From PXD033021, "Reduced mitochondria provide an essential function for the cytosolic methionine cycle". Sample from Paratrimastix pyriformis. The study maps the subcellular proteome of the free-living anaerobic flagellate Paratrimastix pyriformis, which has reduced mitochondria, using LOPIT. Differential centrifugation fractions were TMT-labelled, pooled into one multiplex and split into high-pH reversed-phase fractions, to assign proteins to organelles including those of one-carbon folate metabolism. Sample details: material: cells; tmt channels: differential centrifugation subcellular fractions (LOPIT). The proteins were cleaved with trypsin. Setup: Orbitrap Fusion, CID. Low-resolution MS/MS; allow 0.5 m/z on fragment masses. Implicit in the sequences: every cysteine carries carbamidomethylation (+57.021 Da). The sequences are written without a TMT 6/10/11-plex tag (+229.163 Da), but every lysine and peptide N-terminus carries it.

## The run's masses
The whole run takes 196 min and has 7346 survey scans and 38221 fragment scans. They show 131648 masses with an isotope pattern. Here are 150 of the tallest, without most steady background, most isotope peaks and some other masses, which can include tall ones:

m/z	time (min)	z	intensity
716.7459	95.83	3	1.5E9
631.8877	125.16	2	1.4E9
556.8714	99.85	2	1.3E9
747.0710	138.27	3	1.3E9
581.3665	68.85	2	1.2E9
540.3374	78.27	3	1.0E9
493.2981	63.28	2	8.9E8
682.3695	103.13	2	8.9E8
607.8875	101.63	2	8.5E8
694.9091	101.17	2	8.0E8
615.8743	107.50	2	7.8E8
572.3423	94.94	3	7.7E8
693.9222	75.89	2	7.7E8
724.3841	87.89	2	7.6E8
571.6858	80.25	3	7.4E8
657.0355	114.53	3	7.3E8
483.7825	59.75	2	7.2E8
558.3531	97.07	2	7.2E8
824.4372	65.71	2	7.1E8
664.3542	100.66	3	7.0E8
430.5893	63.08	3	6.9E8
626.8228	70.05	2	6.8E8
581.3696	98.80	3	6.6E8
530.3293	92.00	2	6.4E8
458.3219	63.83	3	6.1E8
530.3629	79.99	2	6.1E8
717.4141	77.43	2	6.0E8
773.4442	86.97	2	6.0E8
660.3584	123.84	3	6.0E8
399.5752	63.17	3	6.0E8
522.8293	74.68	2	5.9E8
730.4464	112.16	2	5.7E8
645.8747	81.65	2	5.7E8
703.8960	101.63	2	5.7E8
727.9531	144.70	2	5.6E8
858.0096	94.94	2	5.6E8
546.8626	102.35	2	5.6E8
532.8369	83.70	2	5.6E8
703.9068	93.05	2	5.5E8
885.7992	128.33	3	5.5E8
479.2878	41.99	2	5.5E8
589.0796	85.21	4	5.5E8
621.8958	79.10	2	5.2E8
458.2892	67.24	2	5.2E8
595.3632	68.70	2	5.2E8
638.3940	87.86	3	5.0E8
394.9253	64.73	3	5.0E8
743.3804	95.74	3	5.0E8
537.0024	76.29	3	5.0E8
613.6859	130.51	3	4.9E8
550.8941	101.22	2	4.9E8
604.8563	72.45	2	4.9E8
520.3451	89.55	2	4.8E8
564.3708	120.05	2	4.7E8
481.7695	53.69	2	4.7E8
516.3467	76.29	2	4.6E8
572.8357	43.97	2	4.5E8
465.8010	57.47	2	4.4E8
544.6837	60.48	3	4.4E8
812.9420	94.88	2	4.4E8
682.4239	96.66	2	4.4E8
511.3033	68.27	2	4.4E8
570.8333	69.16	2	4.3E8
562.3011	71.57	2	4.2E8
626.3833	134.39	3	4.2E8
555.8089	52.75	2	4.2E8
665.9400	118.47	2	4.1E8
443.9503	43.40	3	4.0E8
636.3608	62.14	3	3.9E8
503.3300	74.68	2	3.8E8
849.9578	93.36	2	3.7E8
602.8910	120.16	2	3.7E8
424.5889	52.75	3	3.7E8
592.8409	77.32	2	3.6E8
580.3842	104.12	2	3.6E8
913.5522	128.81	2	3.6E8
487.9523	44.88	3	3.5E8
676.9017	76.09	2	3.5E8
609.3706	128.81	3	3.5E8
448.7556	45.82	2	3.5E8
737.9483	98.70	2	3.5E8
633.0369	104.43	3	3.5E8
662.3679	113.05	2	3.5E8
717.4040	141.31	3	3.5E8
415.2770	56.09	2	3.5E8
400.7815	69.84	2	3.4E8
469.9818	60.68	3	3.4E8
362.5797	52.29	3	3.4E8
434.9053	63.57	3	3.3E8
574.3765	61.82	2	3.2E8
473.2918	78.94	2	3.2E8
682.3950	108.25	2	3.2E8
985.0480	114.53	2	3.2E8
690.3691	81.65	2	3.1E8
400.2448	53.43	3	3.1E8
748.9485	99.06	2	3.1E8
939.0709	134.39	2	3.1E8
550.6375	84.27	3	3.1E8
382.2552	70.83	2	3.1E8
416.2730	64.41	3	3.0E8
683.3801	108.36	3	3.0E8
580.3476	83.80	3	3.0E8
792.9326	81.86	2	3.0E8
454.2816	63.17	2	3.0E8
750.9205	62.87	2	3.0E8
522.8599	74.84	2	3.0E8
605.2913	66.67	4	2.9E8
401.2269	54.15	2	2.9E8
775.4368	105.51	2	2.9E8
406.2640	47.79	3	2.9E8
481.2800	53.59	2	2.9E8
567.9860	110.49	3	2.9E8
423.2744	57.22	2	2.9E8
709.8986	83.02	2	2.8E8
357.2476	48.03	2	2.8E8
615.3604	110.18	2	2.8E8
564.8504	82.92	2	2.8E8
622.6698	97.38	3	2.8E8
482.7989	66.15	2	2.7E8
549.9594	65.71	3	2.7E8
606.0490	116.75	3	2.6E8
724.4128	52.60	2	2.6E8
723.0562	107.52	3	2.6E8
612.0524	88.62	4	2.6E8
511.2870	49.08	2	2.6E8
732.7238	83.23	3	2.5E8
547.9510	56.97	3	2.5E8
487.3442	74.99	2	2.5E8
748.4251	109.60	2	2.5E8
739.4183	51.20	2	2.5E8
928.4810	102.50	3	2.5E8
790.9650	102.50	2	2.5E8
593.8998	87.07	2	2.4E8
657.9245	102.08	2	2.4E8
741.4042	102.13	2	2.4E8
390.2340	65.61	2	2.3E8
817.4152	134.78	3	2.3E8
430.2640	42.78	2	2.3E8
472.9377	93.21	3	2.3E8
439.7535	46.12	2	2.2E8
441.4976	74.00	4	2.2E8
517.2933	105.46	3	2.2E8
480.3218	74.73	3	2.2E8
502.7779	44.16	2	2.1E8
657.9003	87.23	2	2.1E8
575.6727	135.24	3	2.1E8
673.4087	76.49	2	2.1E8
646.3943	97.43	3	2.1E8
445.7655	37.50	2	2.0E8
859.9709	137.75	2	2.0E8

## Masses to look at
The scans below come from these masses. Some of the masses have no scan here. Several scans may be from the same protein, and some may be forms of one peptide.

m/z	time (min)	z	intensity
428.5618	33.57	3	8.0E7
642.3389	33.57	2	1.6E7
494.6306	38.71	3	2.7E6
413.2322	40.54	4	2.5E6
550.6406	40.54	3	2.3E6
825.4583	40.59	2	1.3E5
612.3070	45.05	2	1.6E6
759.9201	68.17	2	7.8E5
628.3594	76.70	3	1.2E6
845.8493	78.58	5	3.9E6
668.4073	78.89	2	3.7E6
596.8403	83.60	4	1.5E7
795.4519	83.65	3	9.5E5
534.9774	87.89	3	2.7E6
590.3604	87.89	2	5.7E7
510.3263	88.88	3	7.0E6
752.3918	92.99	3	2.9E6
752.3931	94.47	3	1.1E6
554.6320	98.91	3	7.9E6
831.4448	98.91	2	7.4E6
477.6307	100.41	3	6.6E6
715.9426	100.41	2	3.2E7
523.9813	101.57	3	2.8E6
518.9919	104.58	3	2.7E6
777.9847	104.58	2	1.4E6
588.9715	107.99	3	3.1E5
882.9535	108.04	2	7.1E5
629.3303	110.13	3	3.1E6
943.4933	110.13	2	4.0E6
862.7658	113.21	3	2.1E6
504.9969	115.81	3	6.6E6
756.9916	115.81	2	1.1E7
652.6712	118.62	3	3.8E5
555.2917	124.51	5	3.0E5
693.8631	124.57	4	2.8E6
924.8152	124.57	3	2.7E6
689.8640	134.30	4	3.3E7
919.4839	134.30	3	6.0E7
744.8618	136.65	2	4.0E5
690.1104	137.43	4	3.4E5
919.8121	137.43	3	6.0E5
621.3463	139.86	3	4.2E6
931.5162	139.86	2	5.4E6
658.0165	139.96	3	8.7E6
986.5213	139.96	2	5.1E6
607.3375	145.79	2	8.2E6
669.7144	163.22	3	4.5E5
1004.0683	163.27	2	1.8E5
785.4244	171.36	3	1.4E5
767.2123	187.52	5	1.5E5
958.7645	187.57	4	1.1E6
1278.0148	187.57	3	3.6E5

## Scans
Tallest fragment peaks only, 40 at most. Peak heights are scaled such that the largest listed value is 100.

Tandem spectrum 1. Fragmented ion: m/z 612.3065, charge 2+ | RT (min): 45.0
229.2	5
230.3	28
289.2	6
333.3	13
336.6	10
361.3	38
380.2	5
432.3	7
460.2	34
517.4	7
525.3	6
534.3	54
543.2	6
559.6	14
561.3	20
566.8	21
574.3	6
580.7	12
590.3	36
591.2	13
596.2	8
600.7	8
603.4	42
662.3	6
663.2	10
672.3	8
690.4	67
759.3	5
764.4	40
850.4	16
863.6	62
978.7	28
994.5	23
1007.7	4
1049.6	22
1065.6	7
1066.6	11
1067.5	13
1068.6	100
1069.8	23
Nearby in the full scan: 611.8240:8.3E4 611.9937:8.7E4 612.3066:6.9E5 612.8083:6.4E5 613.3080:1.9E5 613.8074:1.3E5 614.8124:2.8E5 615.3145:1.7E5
Explained peaks: y4 = 534.3; y5 = 663.2; y6 = 764.4; y7 = 863.6; b1 = 361.3; b2 = 460.2; b3 = 561.3; b4 = 690.4; b5 = 850.4; b6 = 978.7; b7 = 1049.6; y2-NH3 = 229.2; y4-NH3 = 517.4; b3-H2O = 543.2; b4-H2O = 672.3; a1 = 333.3; p-H2O^2 = 603.4
Peptide: MVTECQAR, probability 99%
Protein: Citrate lyase alpha chain (PAPYR_9652, A0ABQ8U7X2)

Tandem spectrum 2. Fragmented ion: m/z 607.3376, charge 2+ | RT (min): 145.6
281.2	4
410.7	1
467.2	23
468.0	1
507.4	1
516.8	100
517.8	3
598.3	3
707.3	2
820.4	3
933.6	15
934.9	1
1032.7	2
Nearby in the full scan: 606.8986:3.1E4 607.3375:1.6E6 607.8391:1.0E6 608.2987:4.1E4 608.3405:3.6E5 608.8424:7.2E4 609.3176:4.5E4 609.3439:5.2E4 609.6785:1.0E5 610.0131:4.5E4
Explained peaks: y2 = 281.2; y4 = 507.4; b5 = 707.3; b6 = 820.4; b7 = 933.6; b8 = 1032.7; p-H2O^2 = 598.3
Peptide: SGEGFLLVY, probability 90%
Protein: transketolase (PAPYR_458, A0ABQ8UYJ8)

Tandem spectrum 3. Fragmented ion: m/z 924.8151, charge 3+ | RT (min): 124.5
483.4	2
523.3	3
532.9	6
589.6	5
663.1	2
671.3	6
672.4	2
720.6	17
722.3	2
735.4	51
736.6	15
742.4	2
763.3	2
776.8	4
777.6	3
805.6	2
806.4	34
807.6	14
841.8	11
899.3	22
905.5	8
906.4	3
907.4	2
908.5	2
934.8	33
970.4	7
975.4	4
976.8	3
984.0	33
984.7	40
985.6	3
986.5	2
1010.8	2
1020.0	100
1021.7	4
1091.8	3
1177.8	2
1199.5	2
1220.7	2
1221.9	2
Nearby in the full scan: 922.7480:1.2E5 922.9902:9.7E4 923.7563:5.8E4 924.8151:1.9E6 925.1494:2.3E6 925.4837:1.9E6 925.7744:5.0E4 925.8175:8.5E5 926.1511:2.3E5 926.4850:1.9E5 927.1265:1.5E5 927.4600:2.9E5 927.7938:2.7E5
Explained peaks: y2 = 523.3; y4 = 735.4; y5 = 806.4; y6 = 905.5; y9 = 1220.7; b5 = 722.3; b7 = 908.5; b9^2 = 532.9; b10^2 = 589.6; b11^2 = 663.1; b12^2 = 720.6; b13^2 = 776.8; b14^2 = 841.8; b15^2 = 899.3; b16^2 = 934.8; b17^2 = 984.0; b18^2 = 1020.0; y5 M+1 = 807.6; y6 M+1 = 906.4; y9 M+1 = 1221.9
Peptide: AGQVHADGVIFDIEDAVAPDM[Oxidation]K, probability 99%
Protein: Citrate lyase alpha chain (PAPYR_9652, A0ABQ8U7X2)

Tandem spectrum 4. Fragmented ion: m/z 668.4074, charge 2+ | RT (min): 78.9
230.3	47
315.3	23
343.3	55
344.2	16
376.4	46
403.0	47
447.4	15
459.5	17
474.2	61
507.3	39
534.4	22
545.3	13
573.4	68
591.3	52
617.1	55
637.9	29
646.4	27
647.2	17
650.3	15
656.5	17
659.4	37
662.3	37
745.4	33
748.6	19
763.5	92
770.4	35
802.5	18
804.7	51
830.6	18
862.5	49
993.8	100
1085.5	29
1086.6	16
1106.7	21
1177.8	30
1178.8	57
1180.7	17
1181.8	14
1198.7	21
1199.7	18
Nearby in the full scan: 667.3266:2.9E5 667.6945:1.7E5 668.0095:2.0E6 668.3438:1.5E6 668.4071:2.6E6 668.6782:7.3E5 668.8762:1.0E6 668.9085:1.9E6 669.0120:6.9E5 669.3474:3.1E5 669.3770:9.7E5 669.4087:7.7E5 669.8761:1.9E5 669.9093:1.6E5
Explained peaks: y1 = 376.4; y2 = 447.4; y3 = 534.4; y4 = 591.3; y5 = 662.3; y6 = 763.5; y7 = 862.5; y8 = 993.8; b1 = 343.3; b2 = 474.2; b3 = 573.4; b5 = 745.4; b6 = 802.5; b4-H2O = 656.5; a1 = 315.3; a3 = 545.3; a4 = 646.4; p-H2O^2 = 659.4
Peptide: IMVTAGSAK, probability 99%
Protein: Kinesin-related protein 1 (PAPYR_4179, A0ABQ8UPZ6)

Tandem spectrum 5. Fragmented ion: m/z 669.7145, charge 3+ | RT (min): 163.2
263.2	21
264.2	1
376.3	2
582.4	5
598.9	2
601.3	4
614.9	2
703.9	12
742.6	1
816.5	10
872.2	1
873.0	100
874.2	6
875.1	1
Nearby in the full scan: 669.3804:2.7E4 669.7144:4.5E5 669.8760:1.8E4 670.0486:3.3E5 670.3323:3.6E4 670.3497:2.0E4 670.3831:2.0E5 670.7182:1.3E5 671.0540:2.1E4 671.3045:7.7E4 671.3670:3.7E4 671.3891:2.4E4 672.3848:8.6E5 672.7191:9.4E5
Explained peaks: y2 = 263.2; y3 = 376.3; y5 = 601.3; b8^2 = 598.9; b10^2 = 703.9; b12^2 = 816.5; b13^2 = 873.0
Peptide: LAQLFHEQPLPQLPF, probability 90%
Protein: transketolase (PAPYR_458, A0ABQ8UYJ8)

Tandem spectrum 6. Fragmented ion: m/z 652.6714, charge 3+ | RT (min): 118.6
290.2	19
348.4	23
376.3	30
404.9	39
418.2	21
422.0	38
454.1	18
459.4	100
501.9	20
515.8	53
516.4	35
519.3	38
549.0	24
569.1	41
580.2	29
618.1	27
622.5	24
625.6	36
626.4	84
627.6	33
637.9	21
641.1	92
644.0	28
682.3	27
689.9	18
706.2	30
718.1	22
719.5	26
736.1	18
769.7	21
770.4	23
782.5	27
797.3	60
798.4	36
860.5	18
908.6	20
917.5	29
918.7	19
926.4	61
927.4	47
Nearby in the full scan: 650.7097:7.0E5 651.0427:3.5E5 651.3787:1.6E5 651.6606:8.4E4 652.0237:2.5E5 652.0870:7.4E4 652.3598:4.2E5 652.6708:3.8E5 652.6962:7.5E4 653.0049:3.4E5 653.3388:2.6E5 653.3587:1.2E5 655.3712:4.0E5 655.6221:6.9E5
Explained peaks: y2 = 290.2; y3 = 418.2; y4 = 519.3; y5 = 682.3; y6 = 797.3; y7 = 926.4; y9^2 = 549.0; y10^2 = 622.5; b4 = 626.4; b6 = 860.5; b7 = 917.5; b7^2 = 459.4; b8^2 = 515.8; b9^2 = 580.2; b10^2 = 637.9; b11^2 = 719.5; b12^2 = 770.4; b4 M+1 = 627.6; y6 M+1 = 798.4; b7 M+1 = 918.7; y7 M+1 = 927.4
Peptide: IVAISM[Oxidation]GLEDYTQDR, probability 99%
Protein: Citrate lyase alpha chain (PAPYR_9652, A0ABQ8U7X2)

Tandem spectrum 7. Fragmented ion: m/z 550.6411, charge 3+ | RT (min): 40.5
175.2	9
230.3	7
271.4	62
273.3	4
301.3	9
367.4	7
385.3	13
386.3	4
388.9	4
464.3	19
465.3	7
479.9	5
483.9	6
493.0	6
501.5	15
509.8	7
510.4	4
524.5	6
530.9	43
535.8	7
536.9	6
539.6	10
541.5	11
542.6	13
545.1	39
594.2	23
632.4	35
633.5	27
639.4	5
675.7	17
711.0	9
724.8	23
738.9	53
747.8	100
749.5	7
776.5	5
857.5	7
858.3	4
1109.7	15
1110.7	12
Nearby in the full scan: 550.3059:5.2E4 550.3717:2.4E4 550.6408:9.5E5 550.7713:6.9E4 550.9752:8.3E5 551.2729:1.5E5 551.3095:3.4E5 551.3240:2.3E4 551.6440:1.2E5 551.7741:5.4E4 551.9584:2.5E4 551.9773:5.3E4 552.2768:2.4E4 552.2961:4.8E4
Explained peaks: y1 = 175.2; y3 = 385.3; y4 = 541.5; y4^2 = 271.4; y8^2 = 509.8; y10^2 = 594.2; y11^2 = 675.7; b1 = 301.3; b2 = 464.3; b4 = 632.4; b6 = 857.5; b8 = 1109.7; b11^2 = 738.9; y4-NH3 = 524.5; y5-NH3 = 639.4; y6-NH3 = 776.5; a1 = 273.3; p-H2O^3 = 545.1; y3 M+1 = 386.3; b2 M+1 = 465.3; b6 M+1 = 858.3; b8 M+1 = 1110.7
Peptide: AYPAPQHDRPLR, probability 99%
Protein: Citrate lyase alpha chain (PAPYR_9652, A0ABQ8U7X2)

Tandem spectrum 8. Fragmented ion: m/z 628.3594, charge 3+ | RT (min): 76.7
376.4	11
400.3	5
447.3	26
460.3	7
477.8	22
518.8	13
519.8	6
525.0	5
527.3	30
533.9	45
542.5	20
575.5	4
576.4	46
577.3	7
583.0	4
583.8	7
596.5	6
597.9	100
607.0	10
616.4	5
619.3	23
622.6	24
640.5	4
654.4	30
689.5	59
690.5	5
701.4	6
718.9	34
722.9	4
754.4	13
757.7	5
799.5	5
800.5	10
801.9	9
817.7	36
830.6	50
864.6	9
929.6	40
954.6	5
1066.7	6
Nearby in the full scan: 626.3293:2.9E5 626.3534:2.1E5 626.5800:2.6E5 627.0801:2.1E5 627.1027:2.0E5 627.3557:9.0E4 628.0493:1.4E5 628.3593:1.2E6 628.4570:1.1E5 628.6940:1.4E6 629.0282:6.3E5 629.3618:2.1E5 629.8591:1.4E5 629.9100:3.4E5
Explained peaks: y1 = 376.4; y2 = 447.3; y3 = 576.4; y4 = 689.5; y5 = 817.7; y6 = 954.6; y6^2 = 477.8; y7^2 = 527.3; b5 = 701.4; b6 = 830.6; b7 = 929.6; b8 = 1066.7; b8^2 = 533.9; b9^2 = 597.9; b11^2 = 718.9; b12^2 = 754.4; y5-H2O = 799.5; y5-NH3 = 800.5; y8-H2O^2 = 583.0; b8-H2O^2 = 525.0; p-H2O^3 = 622.6; y3 M+1 = 577.3; y4 M+1 = 690.5
Peptide: VETAAEVHQLEAK, probability 99%
Protein: Citrate lyase alpha chain (PAPYR_9652, A0ABQ8U7X2)

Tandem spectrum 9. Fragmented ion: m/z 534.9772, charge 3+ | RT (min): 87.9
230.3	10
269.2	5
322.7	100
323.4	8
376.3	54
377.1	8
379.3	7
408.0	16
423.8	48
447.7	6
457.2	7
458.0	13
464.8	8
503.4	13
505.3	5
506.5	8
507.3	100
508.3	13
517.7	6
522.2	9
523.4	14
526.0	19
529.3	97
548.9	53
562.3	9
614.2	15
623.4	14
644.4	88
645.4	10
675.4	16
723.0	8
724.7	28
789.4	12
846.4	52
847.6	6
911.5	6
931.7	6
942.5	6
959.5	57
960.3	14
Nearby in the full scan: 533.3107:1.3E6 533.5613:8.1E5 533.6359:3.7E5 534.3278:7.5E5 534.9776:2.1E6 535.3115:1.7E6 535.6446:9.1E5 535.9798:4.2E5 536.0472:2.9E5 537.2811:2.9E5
Explained peaks: y1 = 376.3; y2 = 507.3; y3 = 644.4; y3^2 = 322.7; y4^2 = 379.3; y5^2 = 408.0; y6^2 = 464.8; y9^2 = 623.4; b2 = 505.3; b3 = 562.3; b4 = 675.4; b5 = 789.4; b6 = 846.4; b6^2 = 423.8; b7 = 959.5; b8^2 = 548.9; b9^2 = 614.2; y6-NH3 = 911.5; b7-NH3 = 942.5; p-H2O^3 = 529.3; y1 M+1 = 377.1; y2 M+1 = 508.3; y3 M+1 = 645.4; b7 M+1 = 960.3
Peptide: QFGLNGIHMK, probability 99%
Protein: Citrate lyase alpha chain (PAPYR_9652, A0ABQ8U7X2)

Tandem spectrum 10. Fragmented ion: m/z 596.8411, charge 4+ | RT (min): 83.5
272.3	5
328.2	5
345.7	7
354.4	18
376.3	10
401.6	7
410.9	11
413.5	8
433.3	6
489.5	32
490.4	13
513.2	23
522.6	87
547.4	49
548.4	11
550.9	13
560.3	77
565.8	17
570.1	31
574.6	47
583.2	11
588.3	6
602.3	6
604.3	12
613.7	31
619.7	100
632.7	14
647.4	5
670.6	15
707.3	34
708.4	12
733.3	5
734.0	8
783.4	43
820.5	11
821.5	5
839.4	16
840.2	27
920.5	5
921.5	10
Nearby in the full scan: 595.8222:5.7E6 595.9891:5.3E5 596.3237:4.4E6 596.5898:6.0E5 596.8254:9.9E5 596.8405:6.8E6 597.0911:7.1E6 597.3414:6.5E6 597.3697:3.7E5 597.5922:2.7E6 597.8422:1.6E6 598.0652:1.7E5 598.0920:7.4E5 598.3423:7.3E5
Explained peaks: y1 = 376.3; y3 = 547.4; y4 = 707.3; y4^2 = 354.4; y5 = 820.5; y5^2 = 410.9; y8^2 = 574.6; b6^2 = 570.1; b7^2 = 619.7; b7^3 = 413.5; b9^2 = 733.3; b9^3 = 489.5; b10^2 = 783.4; b10^3 = 522.6; b11^2 = 839.4; b11^3 = 560.3; b12^3 = 613.7; b13^3 = 632.7; b14^3 = 670.6; y3 M+1 = 548.4; y4 M+1 = 708.4; y5 M+1 = 821.5
Peptide: VKDAEHVPMVLCGNK, probability 99%
Protein: transketolase (PAPYR_458, A0ABQ8UYJ8)

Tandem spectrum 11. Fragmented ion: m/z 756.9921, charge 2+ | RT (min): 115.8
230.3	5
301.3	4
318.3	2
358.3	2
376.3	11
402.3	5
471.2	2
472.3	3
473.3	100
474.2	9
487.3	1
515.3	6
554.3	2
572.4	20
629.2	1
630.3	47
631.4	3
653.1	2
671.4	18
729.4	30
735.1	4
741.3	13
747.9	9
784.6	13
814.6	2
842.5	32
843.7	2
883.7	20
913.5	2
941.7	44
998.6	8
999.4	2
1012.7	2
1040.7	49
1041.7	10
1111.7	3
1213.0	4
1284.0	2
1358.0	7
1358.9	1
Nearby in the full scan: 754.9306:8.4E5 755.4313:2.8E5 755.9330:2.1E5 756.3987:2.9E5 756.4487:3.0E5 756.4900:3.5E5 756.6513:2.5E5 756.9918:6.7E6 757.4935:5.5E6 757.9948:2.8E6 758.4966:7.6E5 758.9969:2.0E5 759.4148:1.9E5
Explained peaks: y1 = 376.3; y2 = 473.3; y3 = 572.4; y4 = 671.4; y5 = 784.6; y6 = 883.7; y7 = 998.6; y8 = 1111.7; y9 = 1213.0; b1 = 301.3; b2 = 402.3; b3 = 515.3; b4 = 630.3; b5 = 729.4; b6 = 842.5; b7 = 941.7; b8 = 1040.7; y1-H2O = 358.3; p-H2O^2 = 747.9; y2 M+1 = 474.2; b4 M+1 = 631.4; b8 M+1 = 1041.7
Peptide: ATIDVIVVPK, probability 99%
Protein: Citrate lyase alpha chain (PAPYR_9652, A0ABQ8U7X2)

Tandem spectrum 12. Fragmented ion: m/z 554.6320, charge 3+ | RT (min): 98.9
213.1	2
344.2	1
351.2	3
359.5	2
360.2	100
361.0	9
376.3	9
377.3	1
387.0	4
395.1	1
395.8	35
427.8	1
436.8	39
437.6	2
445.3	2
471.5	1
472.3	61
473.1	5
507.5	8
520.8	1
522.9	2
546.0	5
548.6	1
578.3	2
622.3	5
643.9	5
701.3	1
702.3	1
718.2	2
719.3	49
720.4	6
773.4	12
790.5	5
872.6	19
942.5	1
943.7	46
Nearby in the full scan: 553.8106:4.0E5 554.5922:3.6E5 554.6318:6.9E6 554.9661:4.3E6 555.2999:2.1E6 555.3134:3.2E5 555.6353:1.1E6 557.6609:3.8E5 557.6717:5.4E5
Explained peaks: y1 = 376.3; y2 = 507.5; y3 = 622.3; y4 = 719.3; y4^2 = 360.2; y5 = 790.5; y5^2 = 395.8; b5 = 773.4; b6 = 872.6; b6^2 = 436.8; b7 = 943.7; b7^2 = 472.3; b9^2 = 578.3; b10^2 = 643.9; y1 M+1 = 377.3; y4 M+1 = 720.4
Peptide: DIEDAVAPDMK, probability 99%
Protein: Citrate lyase alpha chain (PAPYR_9652, A0ABQ8U7X2)

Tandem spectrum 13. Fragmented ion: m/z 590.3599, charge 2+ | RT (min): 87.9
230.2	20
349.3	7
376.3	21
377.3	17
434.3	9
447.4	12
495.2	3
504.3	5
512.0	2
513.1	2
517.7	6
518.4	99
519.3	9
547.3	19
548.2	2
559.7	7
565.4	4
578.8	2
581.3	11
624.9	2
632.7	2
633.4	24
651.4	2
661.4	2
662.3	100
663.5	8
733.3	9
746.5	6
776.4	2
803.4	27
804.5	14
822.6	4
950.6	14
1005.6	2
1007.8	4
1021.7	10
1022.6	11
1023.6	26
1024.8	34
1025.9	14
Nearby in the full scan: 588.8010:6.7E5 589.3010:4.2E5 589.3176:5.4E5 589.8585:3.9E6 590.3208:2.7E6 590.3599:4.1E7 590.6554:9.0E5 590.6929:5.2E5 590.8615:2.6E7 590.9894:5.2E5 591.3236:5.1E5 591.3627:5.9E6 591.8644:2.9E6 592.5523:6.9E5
Explained peaks: y1 = 376.3; y2 = 447.4; y3 = 518.4; y4 = 633.4; y5 = 746.5; y6 = 803.4; b1 = 377.3; b2 = 434.3; b3 = 547.3; b4 = 662.3; b6 = 804.5; a1 = 349.3; p-H2O^2 = 581.3; b3 M+1 = 548.2; b4 M+1 = 663.5
Peptide: FGLDAAK, probability 99%
Protein: transketolase (PAPYR_458, A0ABQ8UYJ8)

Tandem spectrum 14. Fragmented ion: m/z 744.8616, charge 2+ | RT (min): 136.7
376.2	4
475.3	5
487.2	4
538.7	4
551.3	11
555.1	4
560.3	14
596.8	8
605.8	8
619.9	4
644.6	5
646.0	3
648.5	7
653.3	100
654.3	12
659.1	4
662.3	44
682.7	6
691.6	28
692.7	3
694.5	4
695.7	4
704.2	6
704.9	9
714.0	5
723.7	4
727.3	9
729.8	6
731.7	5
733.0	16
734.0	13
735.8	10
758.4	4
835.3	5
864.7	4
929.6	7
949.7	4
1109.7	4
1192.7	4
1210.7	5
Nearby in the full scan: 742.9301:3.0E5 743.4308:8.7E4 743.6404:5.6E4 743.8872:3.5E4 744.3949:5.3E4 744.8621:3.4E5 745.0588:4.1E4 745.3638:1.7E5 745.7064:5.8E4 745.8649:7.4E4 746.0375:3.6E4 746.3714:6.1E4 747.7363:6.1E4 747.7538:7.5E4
Explained peaks: b2 = 487.2; b5 = 835.3; b7 = 1109.7; b8 = 1210.7; b8-H2O = 1192.7; p-H2O^2 = 735.8
Peptide: AWQGYNCTLF, probability 90%
Protein: Kinesin-related protein 1 (PAPYR_4179, A0ABQ8UPZ6)

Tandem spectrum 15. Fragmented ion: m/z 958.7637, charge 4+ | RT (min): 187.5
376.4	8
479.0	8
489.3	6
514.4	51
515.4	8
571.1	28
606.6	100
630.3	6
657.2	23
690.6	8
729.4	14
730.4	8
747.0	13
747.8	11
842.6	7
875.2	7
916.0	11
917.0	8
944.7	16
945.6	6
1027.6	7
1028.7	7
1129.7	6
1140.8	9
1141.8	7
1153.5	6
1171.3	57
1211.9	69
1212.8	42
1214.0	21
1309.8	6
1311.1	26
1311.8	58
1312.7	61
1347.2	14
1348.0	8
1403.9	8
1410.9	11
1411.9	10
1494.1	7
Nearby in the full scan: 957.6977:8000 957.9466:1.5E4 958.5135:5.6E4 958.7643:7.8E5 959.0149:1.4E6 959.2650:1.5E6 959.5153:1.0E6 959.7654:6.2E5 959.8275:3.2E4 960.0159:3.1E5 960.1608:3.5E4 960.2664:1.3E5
Explained peaks: y1 = 376.4; y9 = 1312.7; y9^2 = 657.2; y14^2 = 916.0; y15^2 = 944.7; b4 = 630.3; b5 = 729.4; b6 = 842.6; b7^2 = 479.0; b9 = 1140.8; b9^2 = 571.1; b12^2 = 690.6; b13^2 = 747.0; y6^2 or b8^2 = 514.4; y8^2 or b10^2 = 606.6; y8 or b10 = 1211.9; y22^2 or b24^2 = 1311.1; b5 M+1 = 730.4; b9 M+1 = 1141.8
Peptide: LSEAVLNALAPALPELLGGSCDVTPSTCNYLK, probability 90%
Protein: transketolase (PAPYR_458, A0ABQ8UYJ8)

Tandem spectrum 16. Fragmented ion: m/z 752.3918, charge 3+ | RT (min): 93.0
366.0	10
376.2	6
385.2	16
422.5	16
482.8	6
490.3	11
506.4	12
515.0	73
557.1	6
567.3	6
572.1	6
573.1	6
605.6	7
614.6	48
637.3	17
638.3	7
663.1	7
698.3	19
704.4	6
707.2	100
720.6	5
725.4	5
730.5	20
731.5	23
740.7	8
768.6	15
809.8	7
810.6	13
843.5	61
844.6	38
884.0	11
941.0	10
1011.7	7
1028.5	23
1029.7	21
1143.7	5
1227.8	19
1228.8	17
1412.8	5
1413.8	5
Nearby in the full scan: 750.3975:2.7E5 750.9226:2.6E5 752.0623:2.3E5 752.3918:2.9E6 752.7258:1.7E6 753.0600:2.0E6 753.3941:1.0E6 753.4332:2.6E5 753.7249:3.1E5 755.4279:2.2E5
Explained peaks: y1 = 376.2; y2 = 490.3; y3 = 637.3; y4 = 768.6; y4^2 = 385.2; y6 = 1028.5; y6^2 = 515.0; y7 = 1143.7; y7^2 = 572.1; y10 = 1412.8; y10^2 = 707.2; b3 = 567.3; b4 = 730.5; b4^2 = 366.0; b5 = 843.5; b5^2 = 422.5; b7 = 1011.7; b7^2 = 506.4; b8^2 = 557.1; b9 = 1227.8; b9^2 = 614.6; b10^2 = 663.1; b12^2 = 809.8; b9-H2O^2 = 605.6; y10-NH3^2 or y10-H2O^2 = 698.3; y3 M+1 = 638.3; b5 M+1 = 844.6; b9 M+1 = 1228.8; y10 M+1 = 1413.8
Peptide: SHLYIPATDPYMM[Oxidation]NK, probability 98%
Protein: Citrate lyase alpha chain (PAPYR_9652, A0ABQ8U7X2)

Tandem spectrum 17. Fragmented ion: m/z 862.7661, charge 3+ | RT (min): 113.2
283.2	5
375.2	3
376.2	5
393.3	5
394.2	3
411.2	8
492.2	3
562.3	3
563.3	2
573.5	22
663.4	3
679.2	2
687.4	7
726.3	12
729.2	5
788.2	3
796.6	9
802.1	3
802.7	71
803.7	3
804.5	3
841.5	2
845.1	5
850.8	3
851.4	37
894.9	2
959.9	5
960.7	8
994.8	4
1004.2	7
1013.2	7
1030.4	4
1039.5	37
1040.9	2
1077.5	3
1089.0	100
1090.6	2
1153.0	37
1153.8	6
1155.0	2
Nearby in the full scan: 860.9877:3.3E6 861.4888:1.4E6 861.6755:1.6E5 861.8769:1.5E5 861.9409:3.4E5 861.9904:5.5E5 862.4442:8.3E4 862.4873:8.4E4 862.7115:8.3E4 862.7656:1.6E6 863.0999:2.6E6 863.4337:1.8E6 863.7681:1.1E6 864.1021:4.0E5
Explained peaks: y2 = 283.2; y3 = 411.2; y16^2 = 1013.2; b3 = 562.3; b6^2 = 573.5; b9^2 = 729.2; b11^2 = 851.4; b13^2 = 959.9; b15^2 = 1039.5; b16^2 = 1089.0; b17^2 = 1153.0; y3-H2O = 393.3; y4-H2O = 492.2
Peptide: GFQPEKPDVDESMSAVQTY, probability 99%
Protein: Citrate lyase alpha chain (PAPYR_9652, A0ABQ8U7X2)

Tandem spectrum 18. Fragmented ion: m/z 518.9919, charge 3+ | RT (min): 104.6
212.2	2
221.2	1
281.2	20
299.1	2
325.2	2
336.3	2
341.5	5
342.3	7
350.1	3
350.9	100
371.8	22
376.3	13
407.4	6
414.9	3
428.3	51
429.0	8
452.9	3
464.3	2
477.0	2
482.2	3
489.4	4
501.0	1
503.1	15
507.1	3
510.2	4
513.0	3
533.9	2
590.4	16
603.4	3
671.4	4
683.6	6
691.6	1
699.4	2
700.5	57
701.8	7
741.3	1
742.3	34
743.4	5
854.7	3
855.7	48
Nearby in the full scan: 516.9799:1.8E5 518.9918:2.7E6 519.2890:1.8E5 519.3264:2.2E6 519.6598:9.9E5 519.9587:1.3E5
Explained peaks: y1 = 376.3; y2 = 489.4; y3 = 603.4; y4 = 700.5; y4^2 = 350.9; y5^2 = 407.4; b5 = 671.4; b5^2 = 336.3; b6 = 742.3; b6^2 = 371.8; b7^2 = 428.3; b8^2 = 477.0; b10^2 = 590.4; b6 M+1 = 743.4
Peptide: VEAAAALPNLK, probability 99%
Protein: transketolase (PAPYR_458, A0ABQ8UYJ8)

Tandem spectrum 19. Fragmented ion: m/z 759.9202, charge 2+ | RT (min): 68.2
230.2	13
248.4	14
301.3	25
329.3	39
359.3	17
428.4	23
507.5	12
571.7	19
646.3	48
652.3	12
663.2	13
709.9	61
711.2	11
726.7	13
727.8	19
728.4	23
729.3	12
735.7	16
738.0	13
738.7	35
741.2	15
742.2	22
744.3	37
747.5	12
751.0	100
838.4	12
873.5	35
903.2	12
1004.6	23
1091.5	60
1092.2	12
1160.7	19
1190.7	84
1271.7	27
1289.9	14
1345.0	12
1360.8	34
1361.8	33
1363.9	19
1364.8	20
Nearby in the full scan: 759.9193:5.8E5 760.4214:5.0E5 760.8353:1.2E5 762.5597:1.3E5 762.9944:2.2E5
Explained peaks: y3 = 359.3; y6 = 646.3; y9 = 1004.6; y10 = 1091.5; y11 = 1190.7; b1 = 329.3; b2 = 428.4; b6 = 873.5; b9 = 1160.7; a1 = 301.3; p-H2O^2 = 751.0
Peptide: VVSTQEGTELAR, probability 99%
Protein: transketolase (PAPYR_458, A0ABQ8UYJ8)

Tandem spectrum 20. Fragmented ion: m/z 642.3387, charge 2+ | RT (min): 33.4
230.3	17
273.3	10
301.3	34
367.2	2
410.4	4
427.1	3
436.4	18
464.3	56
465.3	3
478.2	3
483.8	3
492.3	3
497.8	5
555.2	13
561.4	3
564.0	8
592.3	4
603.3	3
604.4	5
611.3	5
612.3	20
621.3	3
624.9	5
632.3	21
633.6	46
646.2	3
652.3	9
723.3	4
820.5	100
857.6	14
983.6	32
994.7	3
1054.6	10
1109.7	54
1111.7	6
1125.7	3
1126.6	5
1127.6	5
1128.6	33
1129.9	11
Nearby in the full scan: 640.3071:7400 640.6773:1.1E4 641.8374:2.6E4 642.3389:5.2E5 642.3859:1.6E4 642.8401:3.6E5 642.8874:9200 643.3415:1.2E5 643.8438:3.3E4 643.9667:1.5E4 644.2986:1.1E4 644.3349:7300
Against scan 7, this peptide measures about 366.24 Da lighter. Shared peaks include scan 7's b1, b2, b4, b6 and b8. Shifted by that mass, divided by the ion's charge: scan 7's y11^2 to 492.3 (y8^2 here).
Explained peaks: y3 = 427.1; y4 = 555.2; y5 = 652.3; y6 = 723.3; y7 = 820.5; y8 = 983.6; y8^2 = 492.3; b1 = 301.3; b2 = 464.3; b3 = 561.4; b4 = 632.3; b6 = 857.6; b7 = 994.7; b8 = 1109.7; y3-NH3 = 410.4; a1 = 273.3; a2 = 436.4; a4 = 604.4; p-H2O^2 = 633.6; b2 M+1 = 465.3
Peptide: AYPAPQHDR, probability 99%
Protein: Citrate lyase alpha chain (PAPYR_9652, A0ABQ8U7X2)

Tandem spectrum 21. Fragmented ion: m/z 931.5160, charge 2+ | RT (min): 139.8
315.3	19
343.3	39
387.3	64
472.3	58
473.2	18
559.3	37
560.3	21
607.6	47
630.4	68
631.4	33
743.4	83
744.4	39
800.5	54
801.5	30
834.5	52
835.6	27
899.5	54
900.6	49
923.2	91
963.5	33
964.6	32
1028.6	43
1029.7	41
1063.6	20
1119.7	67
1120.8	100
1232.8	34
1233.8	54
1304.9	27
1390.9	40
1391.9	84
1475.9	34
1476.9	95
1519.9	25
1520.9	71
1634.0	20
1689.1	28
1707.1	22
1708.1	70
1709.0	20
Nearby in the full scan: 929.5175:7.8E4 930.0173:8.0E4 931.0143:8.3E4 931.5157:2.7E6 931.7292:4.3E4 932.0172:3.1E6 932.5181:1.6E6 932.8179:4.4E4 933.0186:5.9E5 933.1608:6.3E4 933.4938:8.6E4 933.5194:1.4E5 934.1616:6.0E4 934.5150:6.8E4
Explained peaks: y3 = 387.3; y7 = 834.5; y8 = 963.5; y10 = 1119.7; y11 = 1232.8; y13 = 1390.9; y14 = 1519.9; b1 = 343.3; b2 = 472.3; b3 = 559.3; b4 = 630.4; b5 = 743.4; b6 = 800.5; b7 = 899.5; b8 = 1028.6; b12 = 1475.9; a1 = 315.3; b2 M+1 = 473.2; b4 M+1 = 631.4; b5 M+1 = 744.4; b6 M+1 = 801.5; y7 M+1 = 835.6
Peptide: IESALGVENAFDIVR, probability 99%
Protein: Citrate lyase alpha chain (PAPYR_9652, A0ABQ8U7X2)

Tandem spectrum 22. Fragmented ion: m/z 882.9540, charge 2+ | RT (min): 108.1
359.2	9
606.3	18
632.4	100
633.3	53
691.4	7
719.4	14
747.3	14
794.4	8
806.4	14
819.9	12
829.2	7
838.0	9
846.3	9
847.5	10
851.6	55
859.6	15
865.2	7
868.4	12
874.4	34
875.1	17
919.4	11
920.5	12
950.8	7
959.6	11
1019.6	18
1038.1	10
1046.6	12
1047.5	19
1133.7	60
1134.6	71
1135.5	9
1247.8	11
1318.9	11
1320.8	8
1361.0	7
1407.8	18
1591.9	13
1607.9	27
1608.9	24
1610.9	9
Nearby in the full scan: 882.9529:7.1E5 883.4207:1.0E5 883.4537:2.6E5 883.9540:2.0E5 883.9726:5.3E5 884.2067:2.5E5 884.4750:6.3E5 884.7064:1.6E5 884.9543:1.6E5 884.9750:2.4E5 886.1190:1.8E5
Explained peaks: y6 = 632.4; y7 = 747.3; y8 = 846.3; y9 = 959.6; y10 = 1046.6; b1 = 359.2; b3 = 606.3; b4 = 719.4; b5 = 806.4; b6 = 919.4; b8 = 1133.7; a4 = 691.4; p-H2O^2 = 874.4; y6 M+1 = 633.3
Peptide: ESCISLVDLAGSER, probability 99%
Protein: Kinesin-related protein 1 (PAPYR_4179, A0ABQ8UPZ6)

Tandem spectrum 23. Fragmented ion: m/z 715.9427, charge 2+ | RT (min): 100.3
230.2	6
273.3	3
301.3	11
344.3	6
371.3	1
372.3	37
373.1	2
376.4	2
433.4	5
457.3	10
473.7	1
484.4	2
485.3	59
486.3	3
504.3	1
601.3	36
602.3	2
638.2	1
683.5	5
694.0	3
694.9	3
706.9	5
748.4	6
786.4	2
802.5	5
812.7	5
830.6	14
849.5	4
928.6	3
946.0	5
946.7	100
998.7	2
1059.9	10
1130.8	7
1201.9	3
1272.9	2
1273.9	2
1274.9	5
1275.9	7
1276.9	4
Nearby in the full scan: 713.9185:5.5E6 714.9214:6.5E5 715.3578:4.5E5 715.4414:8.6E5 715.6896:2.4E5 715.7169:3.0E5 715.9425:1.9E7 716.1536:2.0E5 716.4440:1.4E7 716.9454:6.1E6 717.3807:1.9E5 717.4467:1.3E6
Explained peaks: y1 = 376.4; y2 = 433.4; y3 = 504.3; y4 = 601.3; y5 = 748.4; y6 = 849.5; y7 = 946.7; y8 = 1059.9; y9 = 1130.8; b1 = 301.3; b2 = 372.3; b3 = 485.3; b5 = 683.5; b6 = 830.6; b8 = 998.7; y7-H2O = 928.6; b6-H2O = 812.7; a1 = 273.3; a2 = 344.3; a3 = 457.3; a6 = 802.5; p-H2O^2 = 706.9; b2 M+1 = 373.1; y4 M+1 = 602.3
Peptide: AALPTFPAGK, probability 99%
Protein: transketolase (PAPYR_458, A0ABQ8UYJ8)

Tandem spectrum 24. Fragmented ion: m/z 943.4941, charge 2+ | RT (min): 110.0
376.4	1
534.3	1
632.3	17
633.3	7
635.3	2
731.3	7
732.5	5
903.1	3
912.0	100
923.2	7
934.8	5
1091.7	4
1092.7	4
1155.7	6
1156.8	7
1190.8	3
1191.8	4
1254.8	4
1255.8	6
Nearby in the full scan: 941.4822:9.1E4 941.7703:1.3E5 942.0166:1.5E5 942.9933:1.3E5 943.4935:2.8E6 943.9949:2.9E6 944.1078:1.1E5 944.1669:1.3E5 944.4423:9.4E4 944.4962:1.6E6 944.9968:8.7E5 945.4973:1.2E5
Explained peaks: y1 = 376.4; y3 = 534.3; y4 = 635.3; y8 = 1155.7; y9 = 1254.8; b3 = 632.3; b4 = 731.3; b3 M+1 = 633.3
Peptide: TWDVPFM[Oxidation]ETSAK, probability 90%
Protein: transketolase (PAPYR_458, A0ABQ8UYJ8)

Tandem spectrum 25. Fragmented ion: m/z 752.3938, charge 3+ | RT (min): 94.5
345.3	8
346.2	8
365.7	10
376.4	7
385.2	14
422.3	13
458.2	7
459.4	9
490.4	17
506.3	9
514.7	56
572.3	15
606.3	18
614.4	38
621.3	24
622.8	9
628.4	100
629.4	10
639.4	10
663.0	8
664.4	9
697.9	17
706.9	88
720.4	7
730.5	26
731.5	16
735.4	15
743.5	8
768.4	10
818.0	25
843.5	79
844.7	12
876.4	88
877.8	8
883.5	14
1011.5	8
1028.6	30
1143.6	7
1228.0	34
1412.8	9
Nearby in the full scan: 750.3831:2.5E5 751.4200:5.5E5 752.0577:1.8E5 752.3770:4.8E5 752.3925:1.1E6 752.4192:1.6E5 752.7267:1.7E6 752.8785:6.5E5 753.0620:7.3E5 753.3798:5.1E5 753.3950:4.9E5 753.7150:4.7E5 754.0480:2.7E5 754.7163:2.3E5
The same precursor as scan 16. A modification may sit on another residue here, which would move the fragments between the two sites. Shared peaks include that scan's y2, y4, y6, y6^2, y7, y7^2, y10 and y10^2.
Explained peaks: y1 = 376.4; y2 = 490.4; y3 = 621.3; y4 = 768.4; y6 = 1028.6; y6^2 = 514.7; y7 = 1143.6; y7^2 = 572.3; y8^2 = 622.8; y10 = 1412.8; y10^2 = 706.9; b4 = 730.5; b4^2 = 365.7; b5 = 843.5; b5^2 = 422.3; b7^2 = 506.3; b9^2 = 614.4; b10^2 = 663.0; b12^2 = 818.0; b13^2 = 883.5; y10-H2O^2 = 697.9; b11-H2O^2 = 735.4; b4 M+1 = 731.5
Peptide: SHLYIPATDPYM[Oxidation]MNK, probability 98%
Protein: Citrate lyase alpha chain (PAPYR_9652, A0ABQ8U7X2)

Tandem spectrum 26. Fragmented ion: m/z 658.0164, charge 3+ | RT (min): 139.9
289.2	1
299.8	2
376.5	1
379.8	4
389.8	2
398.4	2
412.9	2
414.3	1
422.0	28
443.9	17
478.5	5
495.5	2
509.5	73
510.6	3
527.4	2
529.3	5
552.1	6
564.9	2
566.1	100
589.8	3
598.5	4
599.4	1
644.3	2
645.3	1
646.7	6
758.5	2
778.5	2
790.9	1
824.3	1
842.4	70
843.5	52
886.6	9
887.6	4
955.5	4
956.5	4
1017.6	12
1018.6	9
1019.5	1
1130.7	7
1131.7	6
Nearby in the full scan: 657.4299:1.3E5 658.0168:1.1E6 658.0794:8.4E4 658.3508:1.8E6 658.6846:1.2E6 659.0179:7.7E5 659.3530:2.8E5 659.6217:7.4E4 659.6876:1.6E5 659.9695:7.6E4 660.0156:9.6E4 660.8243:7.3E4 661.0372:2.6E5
Explained peaks: y4 = 529.3; y5 = 644.3; y7 = 842.4; y7^2 = 422.0; y8 = 955.5; y8^2 = 478.5; b3 = 527.4; b4 = 598.5; b5^2 = 379.8; b6 = 886.6; b6^2 = 443.9; b7 = 1017.6; b7^2 = 509.5; b8 = 1130.7; b8^2 = 566.1; b4 M+1 = 599.4; b6 M+1 = 887.6; b7 M+1 = 1018.6; b8 M+1 = 1131.7
Peptide: LALACQMIPTDPWAR, probability 99%
Protein: Citrate lyase alpha chain (PAPYR_9652, A0ABQ8U7X2)

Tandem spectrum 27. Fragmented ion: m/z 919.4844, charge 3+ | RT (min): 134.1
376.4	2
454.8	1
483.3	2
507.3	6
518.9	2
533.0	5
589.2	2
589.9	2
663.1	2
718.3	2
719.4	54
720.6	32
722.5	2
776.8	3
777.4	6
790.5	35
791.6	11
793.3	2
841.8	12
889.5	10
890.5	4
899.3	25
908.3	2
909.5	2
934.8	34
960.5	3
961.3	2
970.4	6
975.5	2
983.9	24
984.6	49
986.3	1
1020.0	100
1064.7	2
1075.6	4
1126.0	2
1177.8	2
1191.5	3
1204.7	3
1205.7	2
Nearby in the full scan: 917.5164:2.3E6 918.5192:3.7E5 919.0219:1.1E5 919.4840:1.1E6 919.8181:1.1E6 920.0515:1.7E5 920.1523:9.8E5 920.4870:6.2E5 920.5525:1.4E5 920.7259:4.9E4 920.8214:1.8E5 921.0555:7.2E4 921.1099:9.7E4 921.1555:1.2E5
Against scan 3, the neutral mass is about 15.99 Da lighter. The peaks in common include that scan's b9^2, b11^2, b13^2, b14^2, b15^2, b16^2, b17^2 and b18^2. Moved by the same mass: scan 3's y2 to 507.3, y4 to 719.4, y5 to 790.5, y6 to 889.5, y9 to 1204.7.
Explained peaks: y1 = 376.4; y2 = 507.3; y4 = 719.4; y5 = 790.5; y6 = 889.5; y7 = 960.5; y8 = 1075.6; y9 = 1204.7; b5 = 722.5; b8^2 = 483.3; b9^2 = 533.0; b10 = 1177.8; b11^2 = 663.1; b13^2 = 776.8; b14^2 = 841.8; b15^2 = 899.3; b16^2 = 934.8; b17^2 = 983.9; b18^2 = 1020.0; y5 M+1 = 791.6; y7 M+1 = 961.3; y9 M+1 = 1205.7
Peptide: AGQVHADGVIFDIEDAVAPDMK, probability 99%
Protein: Citrate lyase alpha chain (PAPYR_9652, A0ABQ8U7X2)

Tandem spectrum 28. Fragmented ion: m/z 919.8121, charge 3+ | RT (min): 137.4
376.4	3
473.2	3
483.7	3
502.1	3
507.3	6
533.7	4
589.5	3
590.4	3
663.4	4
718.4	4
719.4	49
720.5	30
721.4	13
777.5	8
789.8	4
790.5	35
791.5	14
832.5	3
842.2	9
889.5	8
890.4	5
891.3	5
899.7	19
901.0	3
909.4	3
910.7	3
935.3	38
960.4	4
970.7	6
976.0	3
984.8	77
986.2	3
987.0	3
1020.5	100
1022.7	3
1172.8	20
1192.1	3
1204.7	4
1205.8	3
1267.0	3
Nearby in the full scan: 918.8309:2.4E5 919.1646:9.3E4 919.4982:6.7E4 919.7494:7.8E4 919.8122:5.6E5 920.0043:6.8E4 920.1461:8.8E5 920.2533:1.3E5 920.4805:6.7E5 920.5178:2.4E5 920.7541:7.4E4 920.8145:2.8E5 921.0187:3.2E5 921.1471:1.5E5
Against scan 27, the neutral mass is about 0.98 Da heavier. Shared peaks include that scan's b18^2, y1, y2, y4, y5, y6, y7 and y9.
Explained peaks: y1 = 376.4; y2 = 507.3; y4 = 719.4; y5 = 790.5; y6 = 889.5; y7 = 960.4; y9 = 1204.7; b7 = 909.4; b8^2 = 483.7; b11^2 = 663.4; b14^2 = 842.2; b15^2 = 899.7; b16^2 = 935.3; b17^2 = 984.8; b18^2 = 1020.5; b13^2 or b6-NH3 = 777.5; y4 M+1 = 720.5; y5 M+1 = 791.5; y6 M+1 = 890.4; y9 M+1 = 1205.8
Peptide: AGQ[Deamidated]VHADGVIFDIEDAVAPDMK, probability 85%
Protein: Citrate lyase alpha chain (PAPYR_9652, A0ABQ8U7X2)

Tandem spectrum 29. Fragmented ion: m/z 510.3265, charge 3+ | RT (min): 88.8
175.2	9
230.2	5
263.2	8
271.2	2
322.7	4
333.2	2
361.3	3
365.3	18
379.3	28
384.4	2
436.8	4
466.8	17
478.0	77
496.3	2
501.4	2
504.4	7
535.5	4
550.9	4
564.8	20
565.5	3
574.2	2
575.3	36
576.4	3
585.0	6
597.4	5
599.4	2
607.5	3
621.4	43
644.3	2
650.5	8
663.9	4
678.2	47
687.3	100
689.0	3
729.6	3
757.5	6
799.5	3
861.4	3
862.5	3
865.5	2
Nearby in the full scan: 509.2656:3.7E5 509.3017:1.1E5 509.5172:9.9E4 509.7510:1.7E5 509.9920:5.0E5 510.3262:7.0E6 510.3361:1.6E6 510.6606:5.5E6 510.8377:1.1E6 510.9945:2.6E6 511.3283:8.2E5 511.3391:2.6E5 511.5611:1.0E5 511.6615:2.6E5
Explained peaks: y1 = 175.2; y5 = 597.4; y6^2 = 478.0; y7^2 = 535.5; y8^2 = 585.0; b1 = 361.3; b3 = 575.3; b4^2 = 466.8; b6^2 = 564.8; b7^2 = 621.4; b8^2 = 678.2; p-H2O^3 = 504.4; b3 M+1 = 576.4
Peptide: MVDKPVLLR, probability 99%
Protein: Citrate lyase alpha chain (PAPYR_9652, A0ABQ8U7X2)

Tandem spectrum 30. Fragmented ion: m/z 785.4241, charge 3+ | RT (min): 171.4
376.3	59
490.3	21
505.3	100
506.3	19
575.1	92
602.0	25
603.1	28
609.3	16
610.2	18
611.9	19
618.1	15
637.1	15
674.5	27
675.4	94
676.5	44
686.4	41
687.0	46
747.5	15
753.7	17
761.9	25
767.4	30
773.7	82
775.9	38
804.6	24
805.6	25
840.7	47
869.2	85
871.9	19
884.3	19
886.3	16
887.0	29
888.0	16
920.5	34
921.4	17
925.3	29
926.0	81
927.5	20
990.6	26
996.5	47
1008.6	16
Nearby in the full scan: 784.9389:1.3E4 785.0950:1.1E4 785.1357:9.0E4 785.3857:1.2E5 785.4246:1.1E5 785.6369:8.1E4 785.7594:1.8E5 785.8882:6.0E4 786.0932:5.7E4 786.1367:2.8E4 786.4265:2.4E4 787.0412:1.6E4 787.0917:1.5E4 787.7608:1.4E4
Explained peaks: y1 = 376.3; y2 = 505.3; y4 = 675.4; y5 = 804.6; b6 = 920.5; b12^2 = 775.9; b13^2 = 840.7; b14^2 = 869.2; y10^2 or b4 = 674.5; y2 M+1 = 506.3; y4 M+1 = 676.5; b6 M+1 = 921.4
Peptide: MVDVVFSTLDDVEGLEK, probability 99%
Protein: Citrate lyase alpha chain (PAPYR_9652, A0ABQ8U7X2)

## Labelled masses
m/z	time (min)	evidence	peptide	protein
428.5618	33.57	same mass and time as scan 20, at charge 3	AYPAPQHDR	Citrate lyase alpha chain (A0ABQ8U7X2)
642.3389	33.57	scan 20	AYPAPQHDR	Citrate lyase alpha chain (A0ABQ8U7X2)
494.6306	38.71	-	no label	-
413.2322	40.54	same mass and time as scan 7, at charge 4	AYPAPQHDRPLR	Citrate lyase alpha chain (A0ABQ8U7X2)
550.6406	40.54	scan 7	AYPAPQHDRPLR	Citrate lyase alpha chain (A0ABQ8U7X2)
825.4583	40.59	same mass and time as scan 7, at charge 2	AYPAPQHDRPLR	Citrate lyase alpha chain (A0ABQ8U7X2)
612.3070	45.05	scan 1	MVTECQAR	Citrate lyase alpha chain (A0ABQ8U7X2)
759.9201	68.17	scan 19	VVSTQEGTELAR	transketolase (A0ABQ8UYJ8)
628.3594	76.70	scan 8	VETAAEVHQLEAK	Citrate lyase alpha chain (A0ABQ8U7X2)
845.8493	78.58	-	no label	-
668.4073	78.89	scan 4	IMVTAGSAK	Kinesin-related protein 1 (A0ABQ8UPZ6)
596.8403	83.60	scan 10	VKDAEHVPMVLCGNK	transketolase (A0ABQ8UYJ8)
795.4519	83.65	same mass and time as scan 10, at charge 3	VKDAEHVPMVLCGNK	transketolase (A0ABQ8UYJ8)
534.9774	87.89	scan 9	QFGLNGIHMK	Citrate lyase alpha chain (A0ABQ8U7X2)
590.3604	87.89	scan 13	FGLDAAK	transketolase (A0ABQ8UYJ8)
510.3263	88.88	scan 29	MVDKPVLLR	Citrate lyase alpha chain (A0ABQ8U7X2)
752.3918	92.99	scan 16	SHLYIPATDPYMM[Oxidation]NK	Citrate lyase alpha chain (A0ABQ8U7X2)
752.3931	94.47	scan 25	SHLYIPATDPYM[Oxidation]MNK	Citrate lyase alpha chain (A0ABQ8U7X2)
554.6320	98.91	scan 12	DIEDAVAPDMK	Citrate lyase alpha chain (A0ABQ8U7X2)
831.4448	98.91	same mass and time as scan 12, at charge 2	DIEDAVAPDMK	Citrate lyase alpha chain (A0ABQ8U7X2)
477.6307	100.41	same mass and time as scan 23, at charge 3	AALPTFPAGK	transketolase (A0ABQ8UYJ8)
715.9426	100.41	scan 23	AALPTFPAGK	transketolase (A0ABQ8UYJ8)
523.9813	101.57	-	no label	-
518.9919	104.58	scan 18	VEAAAALPNLK	transketolase (A0ABQ8UYJ8)
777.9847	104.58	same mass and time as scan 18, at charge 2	VEAAAALPNLK	transketolase (A0ABQ8UYJ8)
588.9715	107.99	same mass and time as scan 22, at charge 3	ESCISLVDLAGSER	Kinesin-related protein 1 (A0ABQ8UPZ6)
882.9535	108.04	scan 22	ESCISLVDLAGSER	Kinesin-related protein 1 (A0ABQ8UPZ6)
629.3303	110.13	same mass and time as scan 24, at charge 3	TWDVPFM[Oxidation]ETSAK	transketolase (A0ABQ8UYJ8)
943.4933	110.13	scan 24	TWDVPFM[Oxidation]ETSAK	transketolase (A0ABQ8UYJ8)
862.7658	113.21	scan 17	GFQPEKPDVDESMSAVQTY	Citrate lyase alpha chain (A0ABQ8U7X2)
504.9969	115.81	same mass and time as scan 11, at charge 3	ATIDVIVVPK	Citrate lyase alpha chain (A0ABQ8U7X2)
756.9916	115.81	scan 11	ATIDVIVVPK	Citrate lyase alpha chain (A0ABQ8U7X2)
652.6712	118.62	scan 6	IVAISM[Oxidation]GLEDYTQDR	Citrate lyase alpha chain (A0ABQ8U7X2)
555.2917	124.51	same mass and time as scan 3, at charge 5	AGQVHADGVIFDIEDAVAPDM[Oxidation]K	Citrate lyase alpha chain (A0ABQ8U7X2)
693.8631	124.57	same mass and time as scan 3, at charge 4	AGQVHADGVIFDIEDAVAPDM[Oxidation]K	Citrate lyase alpha chain (A0ABQ8U7X2)
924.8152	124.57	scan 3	AGQVHADGVIFDIEDAVAPDM[Oxidation]K	Citrate lyase alpha chain (A0ABQ8U7X2)
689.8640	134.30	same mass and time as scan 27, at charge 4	AGQVHADGVIFDIEDAVAPDMK	Citrate lyase alpha chain (A0ABQ8U7X2)
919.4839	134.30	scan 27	AGQVHADGVIFDIEDAVAPDMK	Citrate lyase alpha chain (A0ABQ8U7X2)
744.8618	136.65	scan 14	AWQGYNCTLF	Kinesin-related protein 1 (A0ABQ8UPZ6)
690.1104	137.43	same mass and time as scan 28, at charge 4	AGQ[Deamidated]VHADGVIFDIEDAVAPDMK	Citrate lyase alpha chain (A0ABQ8U7X2)
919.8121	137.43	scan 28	AGQ[Deamidated]VHADGVIFDIEDAVAPDMK	Citrate lyase alpha chain (A0ABQ8U7X2)
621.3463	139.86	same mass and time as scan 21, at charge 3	IESALGVENAFDIVR	Citrate lyase alpha chain (A0ABQ8U7X2)
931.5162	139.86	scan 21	IESALGVENAFDIVR	Citrate lyase alpha chain (A0ABQ8U7X2)
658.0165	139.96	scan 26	LALACQMIPTDPWAR	Citrate lyase alpha chain (A0ABQ8U7X2)
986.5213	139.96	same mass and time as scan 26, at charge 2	LALACQMIPTDPWAR	Citrate lyase alpha chain (A0ABQ8U7X2)
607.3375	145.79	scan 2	SGEGFLLVY	transketolase (A0ABQ8UYJ8)
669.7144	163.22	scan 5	LAQLFHEQPLPQLPF	transketolase (A0ABQ8UYJ8)
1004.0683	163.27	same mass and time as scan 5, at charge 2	LAQLFHEQPLPQLPF	transketolase (A0ABQ8UYJ8)
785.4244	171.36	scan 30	MVDVVFSTLDDVEGLEK	Citrate lyase alpha chain (A0ABQ8U7X2)
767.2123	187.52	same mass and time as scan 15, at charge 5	LSEAVLNALAPALPELLGGSCDVTPSTCNYLK	transketolase (A0ABQ8UYJ8)
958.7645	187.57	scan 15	LSEAVLNALAPALPELLGGSCDVTPSTCNYLK	transketolase (A0ABQ8UYJ8)
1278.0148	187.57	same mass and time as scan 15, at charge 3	LSEAVLNALAPALPELLGGSCDVTPSTCNYLK	transketolase (A0ABQ8UYJ8)

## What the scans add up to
- Scans 1, 3, 6, 7, 8, 9, 11, 12, 16, 17, 20, 21, 25, 26, 27, 28, 29 and 30: 15 peptides of Citrate lyase alpha chain (PAPYR_9652, A0ABQ8U7X2). These scans cover residues 641-650, 690-701, 703-739, 783-805, 823-837, 842-856, 885-901, 928-946, 967-975 and 982-1004 of its 1005 residues.
- Scans 2, 5, 10, 13, 15, 18, 19, 23 and 24: 9 peptides of transketolase (PAPYR_458, A0ABQ8UYJ8). These scans cover residues 44-52, 73-87, 96-119, 451-457, 521-530, 537-568, 743-753 and 833-847 of its 854 residues.
- Scans 4, 14 and 22: 3 peptides of Kinesin-related protein 1 (PAPYR_4179, A0ABQ8UPZ6). These scans cover residues 80-89, 243-251 and 254-267 of its 584 residues.